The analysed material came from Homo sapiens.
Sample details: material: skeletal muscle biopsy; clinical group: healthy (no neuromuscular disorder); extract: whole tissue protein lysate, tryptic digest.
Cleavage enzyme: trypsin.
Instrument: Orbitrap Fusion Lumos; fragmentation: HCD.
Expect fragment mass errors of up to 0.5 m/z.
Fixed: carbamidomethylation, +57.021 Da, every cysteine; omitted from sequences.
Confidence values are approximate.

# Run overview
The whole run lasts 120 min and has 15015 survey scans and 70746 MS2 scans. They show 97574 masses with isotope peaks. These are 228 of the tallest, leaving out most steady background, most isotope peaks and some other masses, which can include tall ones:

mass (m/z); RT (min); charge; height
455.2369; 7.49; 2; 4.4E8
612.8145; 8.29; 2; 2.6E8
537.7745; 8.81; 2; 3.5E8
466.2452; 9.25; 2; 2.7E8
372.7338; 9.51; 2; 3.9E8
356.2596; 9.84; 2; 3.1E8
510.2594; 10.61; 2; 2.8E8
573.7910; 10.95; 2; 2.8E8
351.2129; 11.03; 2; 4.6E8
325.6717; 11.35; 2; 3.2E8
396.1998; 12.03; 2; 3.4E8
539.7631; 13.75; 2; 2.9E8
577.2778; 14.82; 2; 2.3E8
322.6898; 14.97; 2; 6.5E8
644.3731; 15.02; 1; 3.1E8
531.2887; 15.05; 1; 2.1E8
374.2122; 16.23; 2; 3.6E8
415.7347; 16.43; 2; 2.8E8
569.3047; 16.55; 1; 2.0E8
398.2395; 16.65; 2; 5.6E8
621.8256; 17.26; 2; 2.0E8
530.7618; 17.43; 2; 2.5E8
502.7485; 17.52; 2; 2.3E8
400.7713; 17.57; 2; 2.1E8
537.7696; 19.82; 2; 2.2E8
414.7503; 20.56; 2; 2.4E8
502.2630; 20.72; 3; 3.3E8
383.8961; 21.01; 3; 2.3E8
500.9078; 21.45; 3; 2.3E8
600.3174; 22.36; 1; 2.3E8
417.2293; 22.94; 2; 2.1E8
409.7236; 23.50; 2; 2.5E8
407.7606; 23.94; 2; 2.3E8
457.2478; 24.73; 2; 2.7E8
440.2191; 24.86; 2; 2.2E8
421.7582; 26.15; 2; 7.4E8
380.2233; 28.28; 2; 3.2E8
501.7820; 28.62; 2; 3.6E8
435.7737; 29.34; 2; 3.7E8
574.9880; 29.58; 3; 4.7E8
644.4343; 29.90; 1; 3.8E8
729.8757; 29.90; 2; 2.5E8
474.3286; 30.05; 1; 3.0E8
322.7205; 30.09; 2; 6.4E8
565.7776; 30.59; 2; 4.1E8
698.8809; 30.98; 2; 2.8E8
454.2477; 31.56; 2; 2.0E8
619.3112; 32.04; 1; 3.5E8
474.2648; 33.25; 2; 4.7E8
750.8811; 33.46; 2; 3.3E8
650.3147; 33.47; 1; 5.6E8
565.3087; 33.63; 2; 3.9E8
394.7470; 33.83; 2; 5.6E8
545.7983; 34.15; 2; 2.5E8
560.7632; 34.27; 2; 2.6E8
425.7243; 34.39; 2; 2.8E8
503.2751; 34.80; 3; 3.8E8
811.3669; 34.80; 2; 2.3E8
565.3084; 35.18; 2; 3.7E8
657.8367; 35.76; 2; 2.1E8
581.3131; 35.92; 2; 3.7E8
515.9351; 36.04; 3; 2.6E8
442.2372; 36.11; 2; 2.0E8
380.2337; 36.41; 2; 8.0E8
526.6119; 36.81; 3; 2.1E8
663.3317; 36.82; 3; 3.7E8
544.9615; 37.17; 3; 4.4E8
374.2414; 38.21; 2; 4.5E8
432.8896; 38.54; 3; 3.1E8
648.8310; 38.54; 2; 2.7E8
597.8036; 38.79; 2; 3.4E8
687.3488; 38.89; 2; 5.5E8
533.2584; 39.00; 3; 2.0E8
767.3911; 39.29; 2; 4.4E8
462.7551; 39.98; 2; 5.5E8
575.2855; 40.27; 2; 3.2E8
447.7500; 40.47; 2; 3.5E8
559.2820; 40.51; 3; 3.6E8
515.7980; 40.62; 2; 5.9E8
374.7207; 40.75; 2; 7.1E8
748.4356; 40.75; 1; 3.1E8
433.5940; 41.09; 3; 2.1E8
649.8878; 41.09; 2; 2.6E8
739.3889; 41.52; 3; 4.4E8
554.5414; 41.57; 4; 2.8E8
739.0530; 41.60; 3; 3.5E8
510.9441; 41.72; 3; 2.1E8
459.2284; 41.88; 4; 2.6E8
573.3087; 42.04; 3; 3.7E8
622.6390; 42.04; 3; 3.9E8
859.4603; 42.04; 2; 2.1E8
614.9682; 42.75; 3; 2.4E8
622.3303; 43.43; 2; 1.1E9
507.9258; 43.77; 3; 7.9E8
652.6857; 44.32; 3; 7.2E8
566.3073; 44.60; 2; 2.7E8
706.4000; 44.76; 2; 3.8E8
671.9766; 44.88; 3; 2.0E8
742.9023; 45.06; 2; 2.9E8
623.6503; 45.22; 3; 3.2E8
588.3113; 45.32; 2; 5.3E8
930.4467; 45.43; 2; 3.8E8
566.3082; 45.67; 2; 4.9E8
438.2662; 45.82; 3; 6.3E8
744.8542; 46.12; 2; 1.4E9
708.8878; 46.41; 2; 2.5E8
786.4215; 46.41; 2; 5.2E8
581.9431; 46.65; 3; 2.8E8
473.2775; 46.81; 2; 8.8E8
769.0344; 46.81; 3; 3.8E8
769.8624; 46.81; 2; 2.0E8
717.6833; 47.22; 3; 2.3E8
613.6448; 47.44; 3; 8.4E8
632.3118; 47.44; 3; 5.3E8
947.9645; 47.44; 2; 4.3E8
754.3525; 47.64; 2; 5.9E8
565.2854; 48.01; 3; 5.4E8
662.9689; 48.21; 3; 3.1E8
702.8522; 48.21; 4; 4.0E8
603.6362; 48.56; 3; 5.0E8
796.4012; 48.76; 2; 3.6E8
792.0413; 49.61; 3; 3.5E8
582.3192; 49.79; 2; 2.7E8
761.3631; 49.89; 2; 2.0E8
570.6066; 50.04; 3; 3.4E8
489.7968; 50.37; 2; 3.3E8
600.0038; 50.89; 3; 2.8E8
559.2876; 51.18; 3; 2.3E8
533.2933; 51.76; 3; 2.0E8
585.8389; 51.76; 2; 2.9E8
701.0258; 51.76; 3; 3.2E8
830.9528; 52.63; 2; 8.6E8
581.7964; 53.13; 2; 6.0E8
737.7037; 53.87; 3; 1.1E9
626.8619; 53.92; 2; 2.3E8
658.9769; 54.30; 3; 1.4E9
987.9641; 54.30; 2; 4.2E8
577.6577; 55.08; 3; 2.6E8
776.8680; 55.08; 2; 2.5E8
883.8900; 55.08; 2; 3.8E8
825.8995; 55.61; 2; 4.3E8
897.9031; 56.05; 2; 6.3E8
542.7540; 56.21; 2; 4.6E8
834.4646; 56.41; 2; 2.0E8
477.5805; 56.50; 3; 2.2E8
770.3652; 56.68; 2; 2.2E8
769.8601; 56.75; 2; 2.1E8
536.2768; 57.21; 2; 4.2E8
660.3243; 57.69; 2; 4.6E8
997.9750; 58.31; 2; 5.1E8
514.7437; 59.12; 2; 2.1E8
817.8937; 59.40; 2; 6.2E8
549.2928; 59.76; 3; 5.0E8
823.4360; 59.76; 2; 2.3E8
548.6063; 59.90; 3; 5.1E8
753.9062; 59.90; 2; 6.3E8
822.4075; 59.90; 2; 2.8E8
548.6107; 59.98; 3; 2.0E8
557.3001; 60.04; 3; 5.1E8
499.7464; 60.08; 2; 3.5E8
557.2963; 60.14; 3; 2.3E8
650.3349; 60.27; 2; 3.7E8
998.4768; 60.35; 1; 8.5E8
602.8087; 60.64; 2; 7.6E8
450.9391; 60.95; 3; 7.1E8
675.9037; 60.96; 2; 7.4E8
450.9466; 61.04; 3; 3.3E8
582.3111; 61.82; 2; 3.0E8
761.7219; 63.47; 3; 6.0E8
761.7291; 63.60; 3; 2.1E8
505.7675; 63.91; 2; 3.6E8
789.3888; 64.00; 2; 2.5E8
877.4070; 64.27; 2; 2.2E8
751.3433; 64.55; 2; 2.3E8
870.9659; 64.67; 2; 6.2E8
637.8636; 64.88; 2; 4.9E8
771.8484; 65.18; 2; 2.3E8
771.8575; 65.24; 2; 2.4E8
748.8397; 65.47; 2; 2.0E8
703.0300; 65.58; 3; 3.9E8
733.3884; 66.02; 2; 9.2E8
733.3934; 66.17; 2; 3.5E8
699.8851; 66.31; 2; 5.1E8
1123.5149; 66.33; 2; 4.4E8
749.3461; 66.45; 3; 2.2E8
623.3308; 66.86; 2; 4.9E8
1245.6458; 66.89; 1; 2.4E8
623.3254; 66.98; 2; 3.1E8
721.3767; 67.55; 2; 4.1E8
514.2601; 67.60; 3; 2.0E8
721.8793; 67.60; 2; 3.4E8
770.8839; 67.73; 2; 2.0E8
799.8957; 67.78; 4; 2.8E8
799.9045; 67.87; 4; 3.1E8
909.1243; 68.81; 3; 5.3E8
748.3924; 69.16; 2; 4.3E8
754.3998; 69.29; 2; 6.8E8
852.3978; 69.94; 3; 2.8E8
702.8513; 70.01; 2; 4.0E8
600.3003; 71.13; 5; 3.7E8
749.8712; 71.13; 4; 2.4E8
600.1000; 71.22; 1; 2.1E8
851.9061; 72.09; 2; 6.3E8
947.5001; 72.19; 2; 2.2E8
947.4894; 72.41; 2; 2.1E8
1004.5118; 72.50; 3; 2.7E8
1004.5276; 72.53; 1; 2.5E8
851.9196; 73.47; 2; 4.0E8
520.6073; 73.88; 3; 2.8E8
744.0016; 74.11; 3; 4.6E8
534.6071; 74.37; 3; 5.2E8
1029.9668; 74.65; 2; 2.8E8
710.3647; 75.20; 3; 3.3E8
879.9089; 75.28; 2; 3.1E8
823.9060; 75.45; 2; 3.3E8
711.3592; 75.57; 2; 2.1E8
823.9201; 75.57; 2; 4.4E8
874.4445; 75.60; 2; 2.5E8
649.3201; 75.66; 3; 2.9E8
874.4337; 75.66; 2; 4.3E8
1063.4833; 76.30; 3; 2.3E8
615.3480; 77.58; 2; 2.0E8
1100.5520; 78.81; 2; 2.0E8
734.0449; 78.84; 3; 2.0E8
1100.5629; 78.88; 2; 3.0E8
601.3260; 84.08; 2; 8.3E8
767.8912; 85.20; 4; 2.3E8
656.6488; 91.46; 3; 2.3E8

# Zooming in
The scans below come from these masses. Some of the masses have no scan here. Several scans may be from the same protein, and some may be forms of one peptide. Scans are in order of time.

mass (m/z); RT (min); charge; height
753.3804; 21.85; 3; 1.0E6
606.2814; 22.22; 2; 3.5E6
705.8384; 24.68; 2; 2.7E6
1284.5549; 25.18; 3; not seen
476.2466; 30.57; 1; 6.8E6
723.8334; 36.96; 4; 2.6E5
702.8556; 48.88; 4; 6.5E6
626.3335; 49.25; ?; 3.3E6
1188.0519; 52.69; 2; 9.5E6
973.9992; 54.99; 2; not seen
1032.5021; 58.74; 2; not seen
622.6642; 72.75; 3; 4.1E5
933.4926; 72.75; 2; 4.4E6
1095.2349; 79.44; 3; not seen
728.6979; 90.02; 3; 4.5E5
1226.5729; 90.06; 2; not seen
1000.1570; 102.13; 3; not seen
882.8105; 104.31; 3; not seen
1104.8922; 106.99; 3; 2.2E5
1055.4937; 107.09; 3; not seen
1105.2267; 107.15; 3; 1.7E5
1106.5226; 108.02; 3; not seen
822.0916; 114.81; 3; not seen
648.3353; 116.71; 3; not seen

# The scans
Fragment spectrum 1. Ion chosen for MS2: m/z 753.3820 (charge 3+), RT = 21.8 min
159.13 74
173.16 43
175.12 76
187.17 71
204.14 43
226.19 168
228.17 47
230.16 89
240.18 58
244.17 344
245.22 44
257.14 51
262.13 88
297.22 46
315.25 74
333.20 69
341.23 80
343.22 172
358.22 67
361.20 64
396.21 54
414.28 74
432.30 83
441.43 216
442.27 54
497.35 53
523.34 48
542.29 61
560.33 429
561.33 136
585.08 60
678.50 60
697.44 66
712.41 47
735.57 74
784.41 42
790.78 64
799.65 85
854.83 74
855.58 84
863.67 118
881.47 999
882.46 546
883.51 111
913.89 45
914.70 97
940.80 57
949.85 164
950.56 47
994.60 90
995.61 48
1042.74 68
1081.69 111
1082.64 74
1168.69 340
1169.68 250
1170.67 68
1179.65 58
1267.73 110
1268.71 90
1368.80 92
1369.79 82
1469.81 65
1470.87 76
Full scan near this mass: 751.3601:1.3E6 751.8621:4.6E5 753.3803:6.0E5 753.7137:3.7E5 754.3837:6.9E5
Sequence: SSSVATQQTTVSSIPSHPSTAGK
How sure: very strong, 99%
Labelled peaks: 175.12 [b2] | 187.17 [y2-NH3] | 204.14 [y2] | 244.17 [b3-H2O] | 257.14 [y3-H2O] | 262.13 [b3] | 333.20 [a4] | 343.22 [b4-H2O] | 358.22 [y4-H2O] | 361.20 [b4] | 414.28 [b5-H2O] | 432.30 [b5] | 441.43 [y9++] | 542.29 [y6-H2O] | 560.33 [y6] | 561.33 [y6 isotope] | 585.08 [y12++] | 697.44 [y7] | 735.57 [y15++] | 784.41 [y8] | 799.65 [y16++] | 863.67 [y17++] | 881.47 [y9] | 882.46 [y9 isotope] | 949.85 [y19++] | 994.60 [y10] | 995.61 [y10 isotope] | 1042.74 [y21++] | 1081.69 [y11] | 1082.64 [y11 isotope] | 1168.69 [y12] | 1169.68 [y12 isotope] | 1267.73 [y13] | 1268.71 [y13 isotope] | 1368.80 [y14] | 1369.79 [y14 isotope] | 1469.81 [y15]

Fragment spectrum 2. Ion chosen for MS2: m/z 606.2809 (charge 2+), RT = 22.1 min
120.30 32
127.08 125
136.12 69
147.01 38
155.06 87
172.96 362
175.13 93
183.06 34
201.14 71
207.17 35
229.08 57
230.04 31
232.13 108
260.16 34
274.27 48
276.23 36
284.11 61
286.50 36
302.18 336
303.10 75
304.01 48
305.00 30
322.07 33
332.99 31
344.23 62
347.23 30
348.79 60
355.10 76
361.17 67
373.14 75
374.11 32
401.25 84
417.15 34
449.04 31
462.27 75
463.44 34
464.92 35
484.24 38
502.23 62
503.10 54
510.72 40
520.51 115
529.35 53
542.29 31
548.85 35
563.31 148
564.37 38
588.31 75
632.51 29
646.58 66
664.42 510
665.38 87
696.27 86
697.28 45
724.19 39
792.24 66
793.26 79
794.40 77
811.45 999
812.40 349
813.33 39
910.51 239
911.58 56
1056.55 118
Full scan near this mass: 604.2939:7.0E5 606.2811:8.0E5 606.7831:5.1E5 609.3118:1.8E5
Sequence: GDEVFTTTEGR
How sure: very strong, 99%
Labelled peaks: 155.06 [b2-H2O] | 172.96 [b2] | 175.13 [y1] | 232.13 [y2] | 284.11 [b3-H2O] | 302.18 [b3] | 344.23 [y3-NH3] | 361.17 [y3] | 373.14 [a4] | 401.25 [b4] | 462.27 [y4] | 520.51 [y9++] | 563.31 [y5] | 564.37 [y5 isotope] | 664.42 [y6] | 665.38 [y6 isotope] | 811.45 [y7] | 812.40 [y7 isotope] | 910.51 [y8] | 911.58 [y8 isotope]

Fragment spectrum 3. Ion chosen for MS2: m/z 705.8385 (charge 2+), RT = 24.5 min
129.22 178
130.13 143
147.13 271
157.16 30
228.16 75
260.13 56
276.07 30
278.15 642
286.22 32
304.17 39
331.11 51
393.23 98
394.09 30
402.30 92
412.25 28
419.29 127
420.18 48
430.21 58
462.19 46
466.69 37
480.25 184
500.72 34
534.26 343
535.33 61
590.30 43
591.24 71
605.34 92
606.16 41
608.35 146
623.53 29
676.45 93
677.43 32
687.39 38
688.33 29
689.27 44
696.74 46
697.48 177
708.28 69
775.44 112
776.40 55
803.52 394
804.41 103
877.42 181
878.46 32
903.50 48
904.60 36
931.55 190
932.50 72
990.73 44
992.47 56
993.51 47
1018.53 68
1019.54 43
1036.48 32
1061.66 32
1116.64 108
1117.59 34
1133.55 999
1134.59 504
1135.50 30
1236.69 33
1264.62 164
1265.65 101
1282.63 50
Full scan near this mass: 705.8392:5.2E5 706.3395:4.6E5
Sequence: RFDDAVVQSDMK
How sure: very strong, 99%
Labelled peaks: 129.22 [a1 or y1-H2O] | 147.13 [y1] | 260.13 [y2-H2O] | 278.15 [y2] | 286.22 [b2-H2O] | 304.17 [b2] | 393.23 [y3] | 394.09 [y3 isotope] | 402.30 [b3-NH3 or b7++] | 419.29 [b3] | 420.18 [b3 isotope] | 462.19 [y4-H2O] | 480.25 [y4] | 534.26 [b4] | 535.33 [b4 isotope] | 590.30 [y5-H2O] | 591.24 [y5-NH3] | 605.34 [b5] | 606.16 [b5 isotope] | 608.35 [y5] | 676.45 [a6] | 687.39 [b6-NH3] | 689.27 [y6-H2O] | 775.44 [a7] | 803.52 [b7] | 804.41 [b7 isotope] | 877.42 [y8] | 878.46 [y8 isotope] | 903.50 [a8] | 931.55 [b8] | 932.50 [b8 isotope] | 992.47 [y9] | 1018.53 [b9] | 1019.54 [b9 isotope] | 1116.64 [b10-NH3] | 1117.59 [b10-NH3 isotope] | 1133.55 [b10] | 1134.59 [b10 isotope] | 1264.62 [b11] | 1265.65 [b11 isotope]

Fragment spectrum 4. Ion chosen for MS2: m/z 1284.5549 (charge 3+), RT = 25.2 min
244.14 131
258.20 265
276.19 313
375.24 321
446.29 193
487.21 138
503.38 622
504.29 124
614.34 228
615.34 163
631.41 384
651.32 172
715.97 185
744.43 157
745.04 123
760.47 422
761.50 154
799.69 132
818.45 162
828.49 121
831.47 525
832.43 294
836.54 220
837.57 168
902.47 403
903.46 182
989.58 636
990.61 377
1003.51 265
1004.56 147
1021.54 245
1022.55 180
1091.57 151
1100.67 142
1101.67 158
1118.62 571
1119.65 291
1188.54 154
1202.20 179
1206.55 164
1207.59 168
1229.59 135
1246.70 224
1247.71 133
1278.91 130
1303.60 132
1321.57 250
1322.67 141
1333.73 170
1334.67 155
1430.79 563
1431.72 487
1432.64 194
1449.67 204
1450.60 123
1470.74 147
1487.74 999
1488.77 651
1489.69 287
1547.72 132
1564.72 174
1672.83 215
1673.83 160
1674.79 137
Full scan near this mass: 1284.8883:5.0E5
Sequence: ETPWHGQGQGQDQDQDQDQGQGPSQESAAEQGAVEK isolated at M+1
How sure: strong, 85%
Labelled peaks: 258.20 [y2-H2O] | 276.19 [y2] | 375.24 [y3] | 446.29 [y4] | 503.38 [y5] | 504.29 [y5 isotope] | 614.34 [y6-NH3] | 631.41 [y6] | 651.32 [b5] | 715.97 [y14++] | 744.43 [y15++] | 760.47 [y7] | 761.50 [y7 isotope] | 818.45 [b7-H2O] | 831.47 [y8] | 832.43 [y8 isotope] | 836.54 [b7] | 902.47 [y9] | 903.46 [y9 isotope] | 989.58 [y10] | 990.61 [y10 isotope] | 1003.51 [b9-H2O] | 1004.56 [b9-H2O isotope] | 1021.54 [b9] | 1100.67 [y11-H2O] | 1101.67 [y11-NH3] | 1118.62 [y11] | 1119.65 [y11 isotope] | 1188.54 [b11-H2O] | 1206.55 [b11] | 1229.59 [y12-NH3] | 1246.70 [y12] | 1247.71 [y12 isotope] | 1321.57 [b12] | 1322.67 [b12 isotope] | 1333.73 [y13] | 1334.67 [y13 isotope] | 1430.79 [y14] | 1449.67 [b13] | 1450.60 [b13 isotope] | 1470.74 [y15-NH3 or y28-H2O++] | 1487.74 [y15] | 1488.77 [y15 isotope] | 1547.72 [b14-NH3] | 1564.72 [b14] | 1672.83 [y17] | 1673.83 [y17 isotope]

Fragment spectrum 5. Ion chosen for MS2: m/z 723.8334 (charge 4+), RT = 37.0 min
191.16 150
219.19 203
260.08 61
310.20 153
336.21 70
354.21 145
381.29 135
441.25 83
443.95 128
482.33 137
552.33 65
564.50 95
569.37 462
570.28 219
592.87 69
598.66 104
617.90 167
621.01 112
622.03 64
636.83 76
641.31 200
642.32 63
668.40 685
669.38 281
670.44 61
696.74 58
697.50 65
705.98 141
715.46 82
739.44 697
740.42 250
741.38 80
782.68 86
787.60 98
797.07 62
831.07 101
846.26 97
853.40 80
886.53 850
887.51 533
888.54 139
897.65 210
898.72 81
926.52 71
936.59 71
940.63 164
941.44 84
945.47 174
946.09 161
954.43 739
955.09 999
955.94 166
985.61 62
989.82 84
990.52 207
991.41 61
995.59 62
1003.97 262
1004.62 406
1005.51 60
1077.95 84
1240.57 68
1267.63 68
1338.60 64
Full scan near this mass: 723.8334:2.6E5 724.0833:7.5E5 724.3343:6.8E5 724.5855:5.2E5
Sequence: SEHSEAPDHHLSTYSDGGVFAVSTAYK
How sure: very strong, 99%
Labelled peaks: 191.16 [y3++] | 310.20 [y2] | 336.21 [b3-H2O] | 354.21 [b3] | 381.29 [y3] | 441.25 [b4] | 443.95 [y8++] | 482.33 [y4] | 564.50 [b10++] | 569.37 [y5] | 598.66 [b16+++] | 617.90 [b17+++] | 621.01 [b11++] | 641.31 [b6] | 642.32 [b6 isotope] | 668.40 [y6] | 669.38 [y6 isotope] | 705.98 [b13-H2O++] | 739.44 [y7] | 740.42 [y7 isotope] | 787.60 [b14-H2O++] | 831.07 [b15-H2O++] | 853.40 [b8] | 886.53 [y8] | 887.51 [y8 isotope] | 897.65 [b16++] | 945.47 [b18-H2O++] | 954.43 [b18++] | 985.61 [y9] | 990.52 [b9] | 991.41 [b9 isotope] | 1003.97 [b19++] | 1077.95 [y20++ or b20++] | 1240.57 [b11] | 1338.60 [y25++]

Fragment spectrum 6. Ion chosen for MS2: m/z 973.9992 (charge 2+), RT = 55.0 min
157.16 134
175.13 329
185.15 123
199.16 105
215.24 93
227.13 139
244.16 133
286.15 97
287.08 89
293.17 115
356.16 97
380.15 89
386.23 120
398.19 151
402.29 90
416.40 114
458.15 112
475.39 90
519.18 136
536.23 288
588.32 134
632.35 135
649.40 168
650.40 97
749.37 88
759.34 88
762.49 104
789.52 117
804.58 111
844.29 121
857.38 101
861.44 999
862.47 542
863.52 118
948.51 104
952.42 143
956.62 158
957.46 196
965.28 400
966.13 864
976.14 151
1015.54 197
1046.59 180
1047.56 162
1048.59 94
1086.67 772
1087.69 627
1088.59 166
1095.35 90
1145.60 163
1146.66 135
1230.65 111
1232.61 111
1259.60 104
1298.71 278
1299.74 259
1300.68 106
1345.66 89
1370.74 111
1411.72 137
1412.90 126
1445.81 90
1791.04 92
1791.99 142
Sequence: RSYELPDGQVITIGNER
How sure: very strong, 99%
Labelled peaks: 157.16 [y1-H2O] | 175.13 [y1] | 227.13 [b2-NH3] | 244.16 [b2] | 286.15 [y2-H2O] | 458.15 [y4-NH3] | 475.39 [y4] | 519.18 [b4-NH3] | 536.23 [b4] | 588.32 [y5] | 632.35 [b5-NH3] | 649.40 [b5] | 861.44 [b7] | 862.47 [b7 isotope] | 965.28 [p-H2O++] | 1046.59 [b9] | 1086.67 [y10] | 1087.69 [y10 isotope] | 1145.60 [b10] | 1146.66 [b10 isotope] | 1230.65 [a11] | 1298.71 [y12] | 1299.74 [y12 isotope] | 1411.72 [y13] | 1412.90 [y13 isotope] | 1791.04 [y16]

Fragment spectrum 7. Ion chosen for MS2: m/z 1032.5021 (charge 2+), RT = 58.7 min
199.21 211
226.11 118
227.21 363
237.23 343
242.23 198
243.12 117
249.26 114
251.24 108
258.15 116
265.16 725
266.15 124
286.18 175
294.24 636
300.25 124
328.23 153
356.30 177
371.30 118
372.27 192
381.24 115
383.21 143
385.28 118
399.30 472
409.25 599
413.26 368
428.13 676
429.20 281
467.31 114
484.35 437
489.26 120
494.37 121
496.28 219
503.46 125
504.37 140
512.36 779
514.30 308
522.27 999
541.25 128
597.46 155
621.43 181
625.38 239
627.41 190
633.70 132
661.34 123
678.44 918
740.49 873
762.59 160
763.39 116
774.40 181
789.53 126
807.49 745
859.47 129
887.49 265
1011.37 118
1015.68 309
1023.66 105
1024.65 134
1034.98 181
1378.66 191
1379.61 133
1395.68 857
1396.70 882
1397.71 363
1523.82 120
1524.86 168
Sequence: TYYLKPSNMNAFMENLK
How sure: strong, 90%
Labelled peaks: 237.23 [a2] | 242.23 [y2-H2O] | 265.16 [b2] | 356.30 [y3-H2O] | 428.13 [b3] | 503.46 [y4] | 541.25 [b4] | 762.59 [y13++] | 1023.66 [p-H2O++] | 1378.66 [y12-NH3] | 1379.61 [y12-NH3 isotope] | 1395.68 [y12] | 1396.70 [y12 isotope] | 1523.82 [y13]

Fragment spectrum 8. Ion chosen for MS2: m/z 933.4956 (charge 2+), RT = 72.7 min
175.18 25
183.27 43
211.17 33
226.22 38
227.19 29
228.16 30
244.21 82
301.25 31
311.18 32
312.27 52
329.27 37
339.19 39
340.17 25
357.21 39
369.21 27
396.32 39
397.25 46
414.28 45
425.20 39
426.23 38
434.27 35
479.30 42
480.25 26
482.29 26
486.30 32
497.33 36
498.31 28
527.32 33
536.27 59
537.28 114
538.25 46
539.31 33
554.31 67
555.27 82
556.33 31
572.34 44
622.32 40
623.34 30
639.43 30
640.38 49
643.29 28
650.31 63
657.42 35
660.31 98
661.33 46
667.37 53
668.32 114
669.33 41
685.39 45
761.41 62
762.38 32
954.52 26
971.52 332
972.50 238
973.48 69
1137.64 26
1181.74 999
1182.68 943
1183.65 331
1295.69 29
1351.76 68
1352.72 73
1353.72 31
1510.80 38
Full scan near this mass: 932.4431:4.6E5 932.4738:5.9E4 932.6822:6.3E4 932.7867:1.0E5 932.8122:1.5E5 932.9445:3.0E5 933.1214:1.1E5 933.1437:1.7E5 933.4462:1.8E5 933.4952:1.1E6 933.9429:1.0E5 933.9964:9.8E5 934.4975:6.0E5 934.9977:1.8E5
Sequence: ENLGTGIPIPITPEMQR
How sure: very strong, 99%
Labelled peaks: 175.18 [y1] | 226.22 [b2-H2O] | 244.21 [b2] | 329.27 [a3] | 339.19 [b3-H2O] | 357.21 [b3] | 396.32 [b4-H2O] | 397.25 [b4-NH3] | 414.28 [b4] | 434.27 [y3] | 486.30 [y8++] | 497.33 [b5-H2O] | 554.31 [b6-H2O] | 555.27 [b6-NH3] | 556.33 [b6-NH3 isotope] | 572.34 [b6] | 643.29 [y5-NH3] | 657.42 [a7] | 660.31 [y5] | 661.33 [y5 isotope] | 667.37 [b7-H2O] | 668.32 [b7-NH3] | 669.33 [b7-NH3 isotope] | 685.39 [b7] | 761.41 [y6] | 762.38 [y6 isotope] | 954.52 [y8-NH3] | 971.52 [y8] | 972.50 [y8 isotope] | 1181.74 [y10] | 1182.68 [y10 isotope] | 1351.76 [y12] | 1352.72 [y12 isotope]

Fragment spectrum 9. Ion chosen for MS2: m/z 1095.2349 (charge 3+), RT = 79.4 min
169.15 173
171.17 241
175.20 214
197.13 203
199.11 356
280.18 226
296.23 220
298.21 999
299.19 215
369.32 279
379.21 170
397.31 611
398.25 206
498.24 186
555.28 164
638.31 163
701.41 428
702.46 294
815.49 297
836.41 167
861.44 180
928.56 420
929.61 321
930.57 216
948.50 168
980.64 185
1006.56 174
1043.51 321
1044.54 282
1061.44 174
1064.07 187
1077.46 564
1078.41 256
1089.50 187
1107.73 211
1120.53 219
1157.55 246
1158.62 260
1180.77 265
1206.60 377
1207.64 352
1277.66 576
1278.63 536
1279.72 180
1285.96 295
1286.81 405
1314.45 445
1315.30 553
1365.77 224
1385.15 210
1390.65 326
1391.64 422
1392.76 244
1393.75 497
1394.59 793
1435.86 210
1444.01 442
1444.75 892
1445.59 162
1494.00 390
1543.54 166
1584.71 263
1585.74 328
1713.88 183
Sequence: TPVVTGTGPNFSLGELQGHLAYDLNPASTGLR isolated at M+1
How sure: weak, 60%
Could also be: TPVVTGTGPNFSLGELQ(deam)GHLAYDLNPASTGLR [very weak, 15%]
Labelled peaks, assuming the first: 171.17 [a2] | 175.20 [y1] | 199.11 [b2] | 280.18 [b3-H2O] | 298.21 [b3] | 379.21 [b4-H2O] | 397.31 [b4] | 398.25 [b4 isotope] | 498.24 [b5] | 555.28 [b6] | 638.31 [b7-H2O] | 701.41 [y7] | 815.49 [y8] | 928.56 [y9] | 1006.56 [y19++] | 1043.51 [y10] | 1061.44 [y31+++] | 1120.53 [b22++] | 1158.62 [b12] | 1206.60 [y11] | 1207.64 [y11 isotope] | 1277.66 [y12] | 1278.63 [y12 isotope] | 1285.96 [y24++] | 1314.45 [y25++] | 1390.65 [y13] | 1444.01 [y28++] | 1584.71 [y15]

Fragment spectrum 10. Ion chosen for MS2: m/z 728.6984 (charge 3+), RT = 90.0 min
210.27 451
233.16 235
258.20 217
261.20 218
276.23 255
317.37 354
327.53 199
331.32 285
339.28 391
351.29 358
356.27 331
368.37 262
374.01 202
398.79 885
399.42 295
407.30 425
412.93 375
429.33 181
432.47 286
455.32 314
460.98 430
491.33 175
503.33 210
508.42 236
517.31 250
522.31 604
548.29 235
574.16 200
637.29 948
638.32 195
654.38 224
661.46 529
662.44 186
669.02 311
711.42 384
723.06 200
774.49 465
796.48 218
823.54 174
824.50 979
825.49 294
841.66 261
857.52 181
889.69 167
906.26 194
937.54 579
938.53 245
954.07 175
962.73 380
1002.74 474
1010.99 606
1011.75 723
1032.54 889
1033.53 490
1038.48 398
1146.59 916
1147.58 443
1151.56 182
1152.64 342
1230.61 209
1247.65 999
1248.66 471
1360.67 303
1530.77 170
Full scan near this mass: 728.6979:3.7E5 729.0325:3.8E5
Sequence: not identified

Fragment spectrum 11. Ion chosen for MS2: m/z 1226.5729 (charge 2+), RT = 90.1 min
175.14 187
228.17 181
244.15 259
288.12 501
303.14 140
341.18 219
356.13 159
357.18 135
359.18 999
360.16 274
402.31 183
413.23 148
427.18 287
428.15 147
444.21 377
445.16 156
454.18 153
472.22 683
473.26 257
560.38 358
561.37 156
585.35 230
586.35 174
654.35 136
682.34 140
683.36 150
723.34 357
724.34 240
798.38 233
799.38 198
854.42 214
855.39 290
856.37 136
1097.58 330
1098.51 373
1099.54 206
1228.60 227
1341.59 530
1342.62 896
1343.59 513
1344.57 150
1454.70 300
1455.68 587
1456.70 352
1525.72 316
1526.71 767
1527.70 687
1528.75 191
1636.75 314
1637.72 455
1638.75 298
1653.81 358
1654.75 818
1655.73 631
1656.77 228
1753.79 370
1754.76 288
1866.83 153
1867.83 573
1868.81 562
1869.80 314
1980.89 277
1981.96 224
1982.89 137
Sequence: DGDAIINVQ(deam)AIDEGWMYGTVQR
How sure: weak, 40%
Could also be: DGDAIIN(deam)VQAIDEGWMYGTVQR [very weak, 20%]
The fragments leave the site open.
Labelled peaks, assuming the first: 175.14 [y1] | 288.12 [b3] | 303.14 [y2] | 341.18 [b4-H2O] | 359.18 [b4] | 360.16 [b4 isotope] | 402.31 [y3] | 444.21 [a5] | 454.18 [b5-H2O] | 472.22 [b5] | 473.26 [b5 isotope] | 560.38 [y5] | 561.37 [y5 isotope] | 585.35 [b6] | 682.34 [b7-NH3] | 723.34 [y6] | 798.38 [b8] | 854.42 [y7] | 1097.58 [y9] | 1341.59 [y11] | 1454.70 [y12] | 1525.72 [y13] | 1637.72 [y14-NH3] | 1638.75 [y14-NH3 isotope] | 1654.75 [y14] | 1655.73 [y14 isotope] | 1753.79 [y15] | 1754.76 [y15 isotope] | 1867.83 [y16] | 1868.81 [y16 isotope] | 1980.89 [y17] | 1981.96 [y17 isotope]

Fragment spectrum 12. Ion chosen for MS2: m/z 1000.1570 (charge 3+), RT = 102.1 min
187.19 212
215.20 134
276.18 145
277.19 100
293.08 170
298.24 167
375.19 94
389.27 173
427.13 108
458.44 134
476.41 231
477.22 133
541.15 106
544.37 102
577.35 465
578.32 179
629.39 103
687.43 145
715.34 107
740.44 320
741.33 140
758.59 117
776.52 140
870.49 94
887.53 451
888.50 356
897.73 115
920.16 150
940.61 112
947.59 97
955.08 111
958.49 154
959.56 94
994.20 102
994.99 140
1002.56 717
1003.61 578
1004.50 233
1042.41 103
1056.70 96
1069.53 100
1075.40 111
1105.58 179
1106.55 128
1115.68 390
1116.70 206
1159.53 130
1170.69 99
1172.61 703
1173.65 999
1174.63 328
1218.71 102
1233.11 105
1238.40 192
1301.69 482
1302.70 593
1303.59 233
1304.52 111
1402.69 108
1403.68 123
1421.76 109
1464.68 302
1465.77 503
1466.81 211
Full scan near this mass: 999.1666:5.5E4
Sequence: TLSSSTQASIEIDSLYEGIDFYTSITR isolated at M+1
How sure: strong, 85%
Labelled peaks: 187.19 [a2] | 215.20 [b2] | 276.18 [y2] | 389.27 [y3 or b4] | 476.41 [y4] | 577.35 [y5 or b6] | 687.43 [b7-H2O] | 740.44 [y6] | 741.33 [y6 isotope] | 758.59 [b15-H2O++] | 776.52 [b8] | 870.49 [y7-NH3] | 887.53 [y7] | 958.49 [b10-H2O] | 994.20 [p-H2O+++] | 1002.56 [y8] | 1003.61 [y8 isotope] | 1105.58 [b11] | 1106.55 [b11 isotope] | 1115.68 [y9] | 1116.70 [y9 isotope] | 1172.61 [y10] | 1218.71 [b12] | 1301.69 [y11] | 1402.69 [b14-H2O] | 1464.68 [y12]

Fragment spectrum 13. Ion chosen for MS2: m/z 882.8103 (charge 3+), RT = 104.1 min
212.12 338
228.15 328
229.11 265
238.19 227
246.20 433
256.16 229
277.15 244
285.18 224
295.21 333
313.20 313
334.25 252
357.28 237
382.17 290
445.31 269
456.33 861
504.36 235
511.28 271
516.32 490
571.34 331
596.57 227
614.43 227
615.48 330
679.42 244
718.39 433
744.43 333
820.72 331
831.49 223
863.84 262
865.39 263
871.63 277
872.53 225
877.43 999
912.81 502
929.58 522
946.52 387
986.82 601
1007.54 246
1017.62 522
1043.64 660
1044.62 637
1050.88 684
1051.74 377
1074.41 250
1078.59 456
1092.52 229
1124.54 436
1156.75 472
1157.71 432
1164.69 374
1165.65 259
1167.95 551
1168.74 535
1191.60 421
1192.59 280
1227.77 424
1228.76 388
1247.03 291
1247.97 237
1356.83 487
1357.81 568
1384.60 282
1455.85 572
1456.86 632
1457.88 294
Sequence: GPGTSFEFALAIVEALNGKEVAAQVK
How sure: very strong, 99%
Labelled peaks: 212.12 [b3] | 228.15 [y2-H2O] | 246.20 [y2] | 285.18 [a4] | 295.21 [b4-H2O] | 313.20 [b4] | 357.28 [y3-NH3] | 382.17 [b5-H2O] | 445.31 [y4] | 504.36 [b10++] | 516.32 [y5] | 596.57 [b12++] | 614.43 [y12++] | 615.48 [y6] | 744.43 [y7] | 820.72 [y16++] | 831.49 [y24+++] | 863.84 [y25+++] | 872.53 [y8] | 912.81 [y18++] | 929.58 [y9] | 1007.54 [b10] | 1043.64 [y10] | 1050.88 [y20++] | 1078.59 [b11] | 1092.52 [b22-H2O++] | 1124.54 [y21++] | 1156.75 [y11] | 1157.71 [y11 isotope] | 1167.95 [y22++] | 1191.60 [b12] | 1192.59 [b12 isotope] | 1227.77 [y12] | 1228.76 [y12 isotope] | 1247.03 [y24++] | 1356.83 [y13] | 1455.85 [y14] | 1456.86 [y14 isotope]

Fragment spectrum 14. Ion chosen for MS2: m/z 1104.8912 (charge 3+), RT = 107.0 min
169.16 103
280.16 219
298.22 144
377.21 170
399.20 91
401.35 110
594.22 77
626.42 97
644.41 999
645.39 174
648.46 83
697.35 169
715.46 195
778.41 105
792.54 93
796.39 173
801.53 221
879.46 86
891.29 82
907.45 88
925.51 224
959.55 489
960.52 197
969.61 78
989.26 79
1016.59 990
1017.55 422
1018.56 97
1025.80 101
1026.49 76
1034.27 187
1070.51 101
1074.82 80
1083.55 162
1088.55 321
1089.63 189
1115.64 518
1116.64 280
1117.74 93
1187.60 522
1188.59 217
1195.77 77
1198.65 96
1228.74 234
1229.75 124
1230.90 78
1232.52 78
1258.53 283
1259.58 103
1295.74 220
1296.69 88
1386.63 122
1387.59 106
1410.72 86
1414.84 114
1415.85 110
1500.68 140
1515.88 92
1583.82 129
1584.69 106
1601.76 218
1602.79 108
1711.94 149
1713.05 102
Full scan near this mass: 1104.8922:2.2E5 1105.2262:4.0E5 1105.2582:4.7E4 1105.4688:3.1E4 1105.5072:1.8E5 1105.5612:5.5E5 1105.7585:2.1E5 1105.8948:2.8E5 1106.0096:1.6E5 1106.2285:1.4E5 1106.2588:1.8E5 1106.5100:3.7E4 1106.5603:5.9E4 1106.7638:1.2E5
Sequence: EALDHMVEYVAQNTPVTWLVGPFAPGITEK
How sure: very strong, 99%
Labelled peaks: 377.21 [y3] | 594.22 [b10++] | 626.42 [y6-H2O] | 644.41 [y6] | 645.39 [y6 isotope] | 697.35 [b6] | 715.46 [y7] | 778.41 [b7-H2O] | 796.39 [b7] | 801.53 [b14++] | 907.45 [b8-H2O or y17++] | 925.51 [b8] | 959.55 [y9] | 960.52 [y9 isotope] | 1016.59 [y10] | 1017.55 [y10 isotope] | 1034.27 [b18-H2O++] | 1070.51 [b9-H2O] | 1088.55 [b9] | 1089.63 [b9 isotope] | 1115.64 [y11] | 1116.64 [y11 isotope] | 1187.60 [b10] | 1188.59 [b10 isotope] | 1228.74 [y12] | 1229.75 [y12 isotope] | 1258.53 [b11] | 1259.58 [b11 isotope] | 1386.63 [b12] | 1387.59 [b12 isotope] | 1414.84 [y13] | 1415.85 [y13 isotope] | 1500.68 [b13] | 1515.88 [y14] | 1601.76 [b14] | 1602.79 [b14 isotope] | 1711.94 [y16] | 1713.05 [y16 isotope]

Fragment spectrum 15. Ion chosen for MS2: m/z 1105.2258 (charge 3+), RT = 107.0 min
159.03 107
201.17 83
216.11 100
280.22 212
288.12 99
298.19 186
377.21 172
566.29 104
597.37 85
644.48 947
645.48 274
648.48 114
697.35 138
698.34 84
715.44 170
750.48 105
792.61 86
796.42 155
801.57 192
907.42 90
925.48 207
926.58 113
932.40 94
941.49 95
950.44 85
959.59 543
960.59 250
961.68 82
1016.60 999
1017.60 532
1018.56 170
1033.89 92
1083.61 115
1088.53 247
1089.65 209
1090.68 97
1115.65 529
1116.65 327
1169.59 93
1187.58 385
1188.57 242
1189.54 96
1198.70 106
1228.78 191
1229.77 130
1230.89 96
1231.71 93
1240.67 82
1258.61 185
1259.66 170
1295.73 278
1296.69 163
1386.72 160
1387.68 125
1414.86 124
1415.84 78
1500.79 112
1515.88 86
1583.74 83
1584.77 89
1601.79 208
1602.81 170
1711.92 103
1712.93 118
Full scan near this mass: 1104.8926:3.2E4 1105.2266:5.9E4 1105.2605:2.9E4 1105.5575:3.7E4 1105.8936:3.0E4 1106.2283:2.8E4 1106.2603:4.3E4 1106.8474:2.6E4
Sequence: EALDHMVEYVAQNTPVTWLVGPFAPGITEK isolated at M+1
How sure: moderate, 80%
Labelled peaks: 159.03 [imm W] | 201.17 [b2] | 377.21 [y3] | 566.29 [b5] | 644.48 [y6] | 645.48 [y6 isotope] | 697.35 [b6] | 715.44 [y7] | 796.42 [b7] | 801.57 [b14++] | 907.42 [b8-H2O or y17++] | 925.48 [b8] | 926.58 [b8 isotope] | 950.44 [b17++] | 959.59 [y9] | 960.59 [y9 isotope] | 1016.60 [y10] | 1017.60 [y10 isotope] | 1088.53 [b9] | 1089.65 [b9 isotope] | 1115.65 [y11] | 1116.65 [y11 isotope] | 1169.59 [b10-H2O] | 1187.58 [b10] | 1188.57 [b10 isotope] | 1228.78 [y12] | 1229.77 [y12 isotope] | 1240.67 [b11-H2O] | 1258.61 [b11] | 1259.66 [b11 isotope] | 1386.72 [b12] | 1387.68 [b12 isotope] | 1414.86 [y13] | 1415.84 [y13 isotope] | 1515.88 [y14] | 1583.74 [b14-H2O or b29++] | 1584.77 [b14-NH3] | 1601.79 [b14] | 1602.81 [b14 isotope] | 1711.92 [y16] | 1712.93 [y16 isotope]

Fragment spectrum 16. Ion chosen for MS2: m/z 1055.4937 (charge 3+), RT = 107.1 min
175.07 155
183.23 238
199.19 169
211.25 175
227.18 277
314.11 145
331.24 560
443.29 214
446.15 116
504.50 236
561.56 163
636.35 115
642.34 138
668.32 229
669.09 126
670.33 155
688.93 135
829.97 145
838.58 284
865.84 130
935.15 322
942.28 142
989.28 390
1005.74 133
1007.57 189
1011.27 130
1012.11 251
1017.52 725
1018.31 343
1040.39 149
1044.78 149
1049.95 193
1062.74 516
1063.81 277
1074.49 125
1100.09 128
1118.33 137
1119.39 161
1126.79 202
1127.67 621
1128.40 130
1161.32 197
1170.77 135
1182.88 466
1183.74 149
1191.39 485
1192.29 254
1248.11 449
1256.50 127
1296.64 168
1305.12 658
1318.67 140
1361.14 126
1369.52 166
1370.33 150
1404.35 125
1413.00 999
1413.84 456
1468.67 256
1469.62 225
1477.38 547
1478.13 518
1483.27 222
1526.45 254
Sequence: LPESENLQEFWDN(deam)LIGGVDMVTDDDRR
How sure: moderate, 80%
Could also be: LPESENLQ(deam)EFWDNLIGGVDMVTDDDRR [very weak, 10%]
The fragments leave the site open.
Labelled peaks, assuming the first: 175.07 [y1] | 183.23 [a2] | 211.25 [b2] | 314.11 [y2-NH3] | 331.24 [y2] | 446.15 [y3] | 504.50 [y8++] | 642.34 [a6] | 668.32 [y12++] | 670.33 [b6] | 829.97 [y15-H2O++] | 935.15 [b16-H2O++] | 989.28 [y17++] | 1007.57 [y8] | 1040.39 [b9] | 1062.74 [y18++] | 1127.67 [y19++] | 1191.39 [y20++] | 1248.11 [y21++] | 1305.12 [y22++] | 1369.52 [y23++] | 1404.35 [y24-H2O++] | 1413.00 [y24++] | 1468.67 [y25-H2O++] | 1477.38 [y25++] | 1526.45 [y26++]

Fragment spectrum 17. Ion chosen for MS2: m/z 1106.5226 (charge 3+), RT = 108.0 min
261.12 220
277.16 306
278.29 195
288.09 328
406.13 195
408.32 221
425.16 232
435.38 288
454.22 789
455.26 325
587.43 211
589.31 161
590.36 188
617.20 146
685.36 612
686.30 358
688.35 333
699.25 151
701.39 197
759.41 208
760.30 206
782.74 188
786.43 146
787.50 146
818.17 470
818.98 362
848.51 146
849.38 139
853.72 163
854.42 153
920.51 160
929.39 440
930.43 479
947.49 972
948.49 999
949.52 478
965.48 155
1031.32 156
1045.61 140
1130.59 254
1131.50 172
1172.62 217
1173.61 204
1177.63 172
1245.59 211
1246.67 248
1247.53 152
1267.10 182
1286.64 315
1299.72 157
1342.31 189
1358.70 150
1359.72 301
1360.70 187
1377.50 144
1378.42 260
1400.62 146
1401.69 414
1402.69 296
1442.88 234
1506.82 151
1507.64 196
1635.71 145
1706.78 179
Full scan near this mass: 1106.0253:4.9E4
Sequence: ASFEEASN(deam)QLINHIEQFLDTNETPYFMK
How sure: very weak, 20%
Could also be: ASFEEASNQ(deam)LINHIEQFLDTNETPYFMK [very weak, 20%]; ASFEEASNQLIN(deam)HIEQFLDTNETPYFMK [very weak, 15%]; ASFEEASNQLINHIEQFLDTN(deam)ETPYFMK [very weak, 15%]
The fragments leave the site open.
Labelled peaks, assuming the first: 261.12 [y2-NH3] | 288.09 [b3-H2O] | 408.32 [y3-NH3] | 425.16 [y3] | 435.38 [b4] | 617.20 [b6-H2O] | 685.36 [y5] | 686.30 [y5 isotope] | 786.43 [y6] | 947.49 [b9-H2O] | 948.49 [b9-NH3] | 949.52 [b9-NH3 isotope] | 965.48 [b9] | 1130.59 [y9] | 1131.50 [y9 isotope] | 1245.59 [y10] | 1342.31 [y22++] | 1358.70 [y11] | 1506.82 [y25++]

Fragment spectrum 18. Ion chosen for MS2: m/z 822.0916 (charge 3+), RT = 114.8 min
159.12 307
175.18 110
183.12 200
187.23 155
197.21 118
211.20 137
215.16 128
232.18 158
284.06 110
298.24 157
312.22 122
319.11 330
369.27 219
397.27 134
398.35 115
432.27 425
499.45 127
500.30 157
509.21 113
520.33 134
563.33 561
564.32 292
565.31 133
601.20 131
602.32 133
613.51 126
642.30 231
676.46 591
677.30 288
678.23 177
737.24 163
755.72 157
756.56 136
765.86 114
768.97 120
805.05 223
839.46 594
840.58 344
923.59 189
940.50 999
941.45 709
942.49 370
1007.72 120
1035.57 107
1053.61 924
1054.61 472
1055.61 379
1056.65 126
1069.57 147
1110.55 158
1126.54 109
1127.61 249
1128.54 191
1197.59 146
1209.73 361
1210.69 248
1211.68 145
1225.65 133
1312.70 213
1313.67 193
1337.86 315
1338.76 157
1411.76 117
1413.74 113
Sequence: GEPIGSATDIWGAGVLTYIMLSGR
How sure: very strong, 99%
Labelled peaks: 159.12 [imm W] | 175.18 [y1] | 187.23 [b2] | 215.16 [y2-NH3] | 232.18 [y2] | 284.06 [b3] | 319.11 [y3] | 369.27 [a4] | 397.27 [b4] | 432.27 [y4] | 563.33 [y5] | 676.46 [y6] | 677.30 [y6 isotope] | 839.46 [y7] | 840.58 [y7 isotope] | 940.50 [y8] | 1035.57 [y9-H2O] | 1053.61 [y9] | 1054.61 [y9 isotope] | 1127.61 [b11] | 1128.54 [b11 isotope] | 1209.73 [y11] | 1210.69 [y11 isotope] | 1312.70 [b14] | 1313.67 [b14 isotope] | 1337.86 [y13] | 1338.76 [y13 isotope] | 1411.76 [b15]

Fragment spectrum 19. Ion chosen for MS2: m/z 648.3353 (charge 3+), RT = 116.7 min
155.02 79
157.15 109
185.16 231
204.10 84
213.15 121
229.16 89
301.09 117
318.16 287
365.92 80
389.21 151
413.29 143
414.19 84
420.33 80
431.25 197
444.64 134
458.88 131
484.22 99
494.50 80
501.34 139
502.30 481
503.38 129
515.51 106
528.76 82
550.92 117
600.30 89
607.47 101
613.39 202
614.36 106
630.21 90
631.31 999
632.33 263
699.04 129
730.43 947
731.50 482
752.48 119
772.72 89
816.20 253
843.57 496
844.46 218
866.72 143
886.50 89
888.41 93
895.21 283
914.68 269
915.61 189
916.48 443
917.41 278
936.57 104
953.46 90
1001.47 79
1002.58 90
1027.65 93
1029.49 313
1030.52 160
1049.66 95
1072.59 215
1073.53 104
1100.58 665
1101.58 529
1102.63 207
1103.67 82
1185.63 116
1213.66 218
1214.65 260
Compared with scan 13, the neutral mass is about 703.43 Da lighter. Shifted by that mass, divided by the ion's charge: that scan's y20++ to 699.04 (y13++ here), y21++ to 772.72 (y14++ here), y22++ to 816.20 (y15++ here), y24++ to 895.21 (y17++ here).
Sequence: GPGTSFEFALAIVEALNGK, carrying a sodium ion in place of a proton (+21.982 Da) at an undetermined site
How sure: strong, 90%
Labelled peaks: 155.02 [b2] | 204.10 [y2] | 301.09 [y3-NH3] | 318.16 [y3] | 365.92 [y7++] | 413.29 [y4-H2O] | 431.25 [y4] | 458.88 [b9++] | 484.22 [y5-H2O] | 502.30 [y5] | 503.38 [y5 isotope] | 515.51 [b10++] | 550.92 [b11++] | 607.47 [b12++] | 613.39 [y6-H2O] | 614.36 [y6-H2O isotope] | 631.31 [y6] | 632.33 [y6 isotope] | 699.04 [y13++] | 730.43 [y7] | 731.50 [y7 isotope] | 772.72 [y14++] | 816.20 [y15++] | 843.57 [y8] | 844.46 [y8 isotope] | 866.72 [y16++] | 895.21 [y17++] | 914.68 [y9] | 915.61 [y9 isotope] | 916.48 [b9] | 917.41 [b9 isotope] | 1001.47 [a10] | 1027.65 [y10] | 1029.49 [b10] | 1030.52 [b10 isotope] | 1100.58 [b11] | 1101.58 [b11 isotope] | 1213.66 [b12]

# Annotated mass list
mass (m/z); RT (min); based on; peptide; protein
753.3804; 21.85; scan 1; SSSVATQQTTVSSIPSHPSTAGK; NEB
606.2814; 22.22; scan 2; GDEVFTTTEGR; MYBPC2
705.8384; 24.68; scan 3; RFDDAVVQSDMK; HSPA8
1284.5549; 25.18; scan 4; ETPWHGQGQGQDQDQDQDQGQGPSQESAAEQGAVEK isolated at M+1; SYPL2
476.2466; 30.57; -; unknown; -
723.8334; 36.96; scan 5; SEHSEAPDHHLSTYSDGGVFAVSTAYK; NEB
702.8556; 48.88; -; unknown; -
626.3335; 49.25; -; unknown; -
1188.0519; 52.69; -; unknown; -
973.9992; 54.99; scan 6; RSYELPDGQVITIGNER; ACTBL2
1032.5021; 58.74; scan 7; TYYLKPSNMNAFMENLK; NIPSNAP3B
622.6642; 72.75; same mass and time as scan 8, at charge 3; ENLGTGIPIPITPEMQR; NEB
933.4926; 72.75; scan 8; ENLGTGIPIPITPEMQR; NEB
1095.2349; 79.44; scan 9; TPVVTGTGPNFSLGELQGHLAYDLNPASTGLR isolated at M+1 (uncertain); NFIC, if the peptide is right
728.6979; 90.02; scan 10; unknown; -
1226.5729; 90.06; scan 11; DGDAIINVQ(deam)AIDEGWMYGTVQR (only a guess); NEB, if the peptide is right
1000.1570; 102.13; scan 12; TLSSSTQASIEIDSLYEGIDFYTSITR isolated at M+1; HSPA8
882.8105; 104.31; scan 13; GPGTSFEFALAIVEALNGKEVAAQVK; PARK7
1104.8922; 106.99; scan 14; EALDHMVEYVAQNTPVTWLVGPFAPGITEK; PLIN3
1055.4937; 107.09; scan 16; LPESENLQEFWDN(deam)LIGGVDMVTDDDRR (site uncertain); FASN
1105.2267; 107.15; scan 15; EALDHMVEYVAQNTPVTWLVGPFAPGITEK isolated at M+1 (uncertain); PLIN3, if the peptide is right
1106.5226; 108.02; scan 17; ASFEEASN(deam)QLINHIEQFLDTNETPYFMK (only a guess); XRCC5, if the peptide is right
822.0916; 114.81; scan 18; GEPIGSATDIWGAGVLTYIMLSGR; SPEG
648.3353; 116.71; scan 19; GPGTSFEFALAIVEALNGK plus a sodium ion in place of a proton (+21.982 Da), site not determined; PARK7

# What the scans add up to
- Scans 1, 5 and 8: 3 peptides of Nebulin (NEB, P20929). These scans cover residues 8043-8059, 8409-8435 and 8447-8469 of its 8525 residues. Scan 11 may belong here too.
- Scans 3 and 12: 2 peptides of Heat shock cognate 71 kDa protein (HSPA8, P11142). These scans cover residues 77-88 and 273-299 of its 646 residues.
- Scans 13 and 19: 2 peptides of Parkinson disease protein 7 (PARK7, Q99497). These scans cover residues 157-182 of its 189 residues.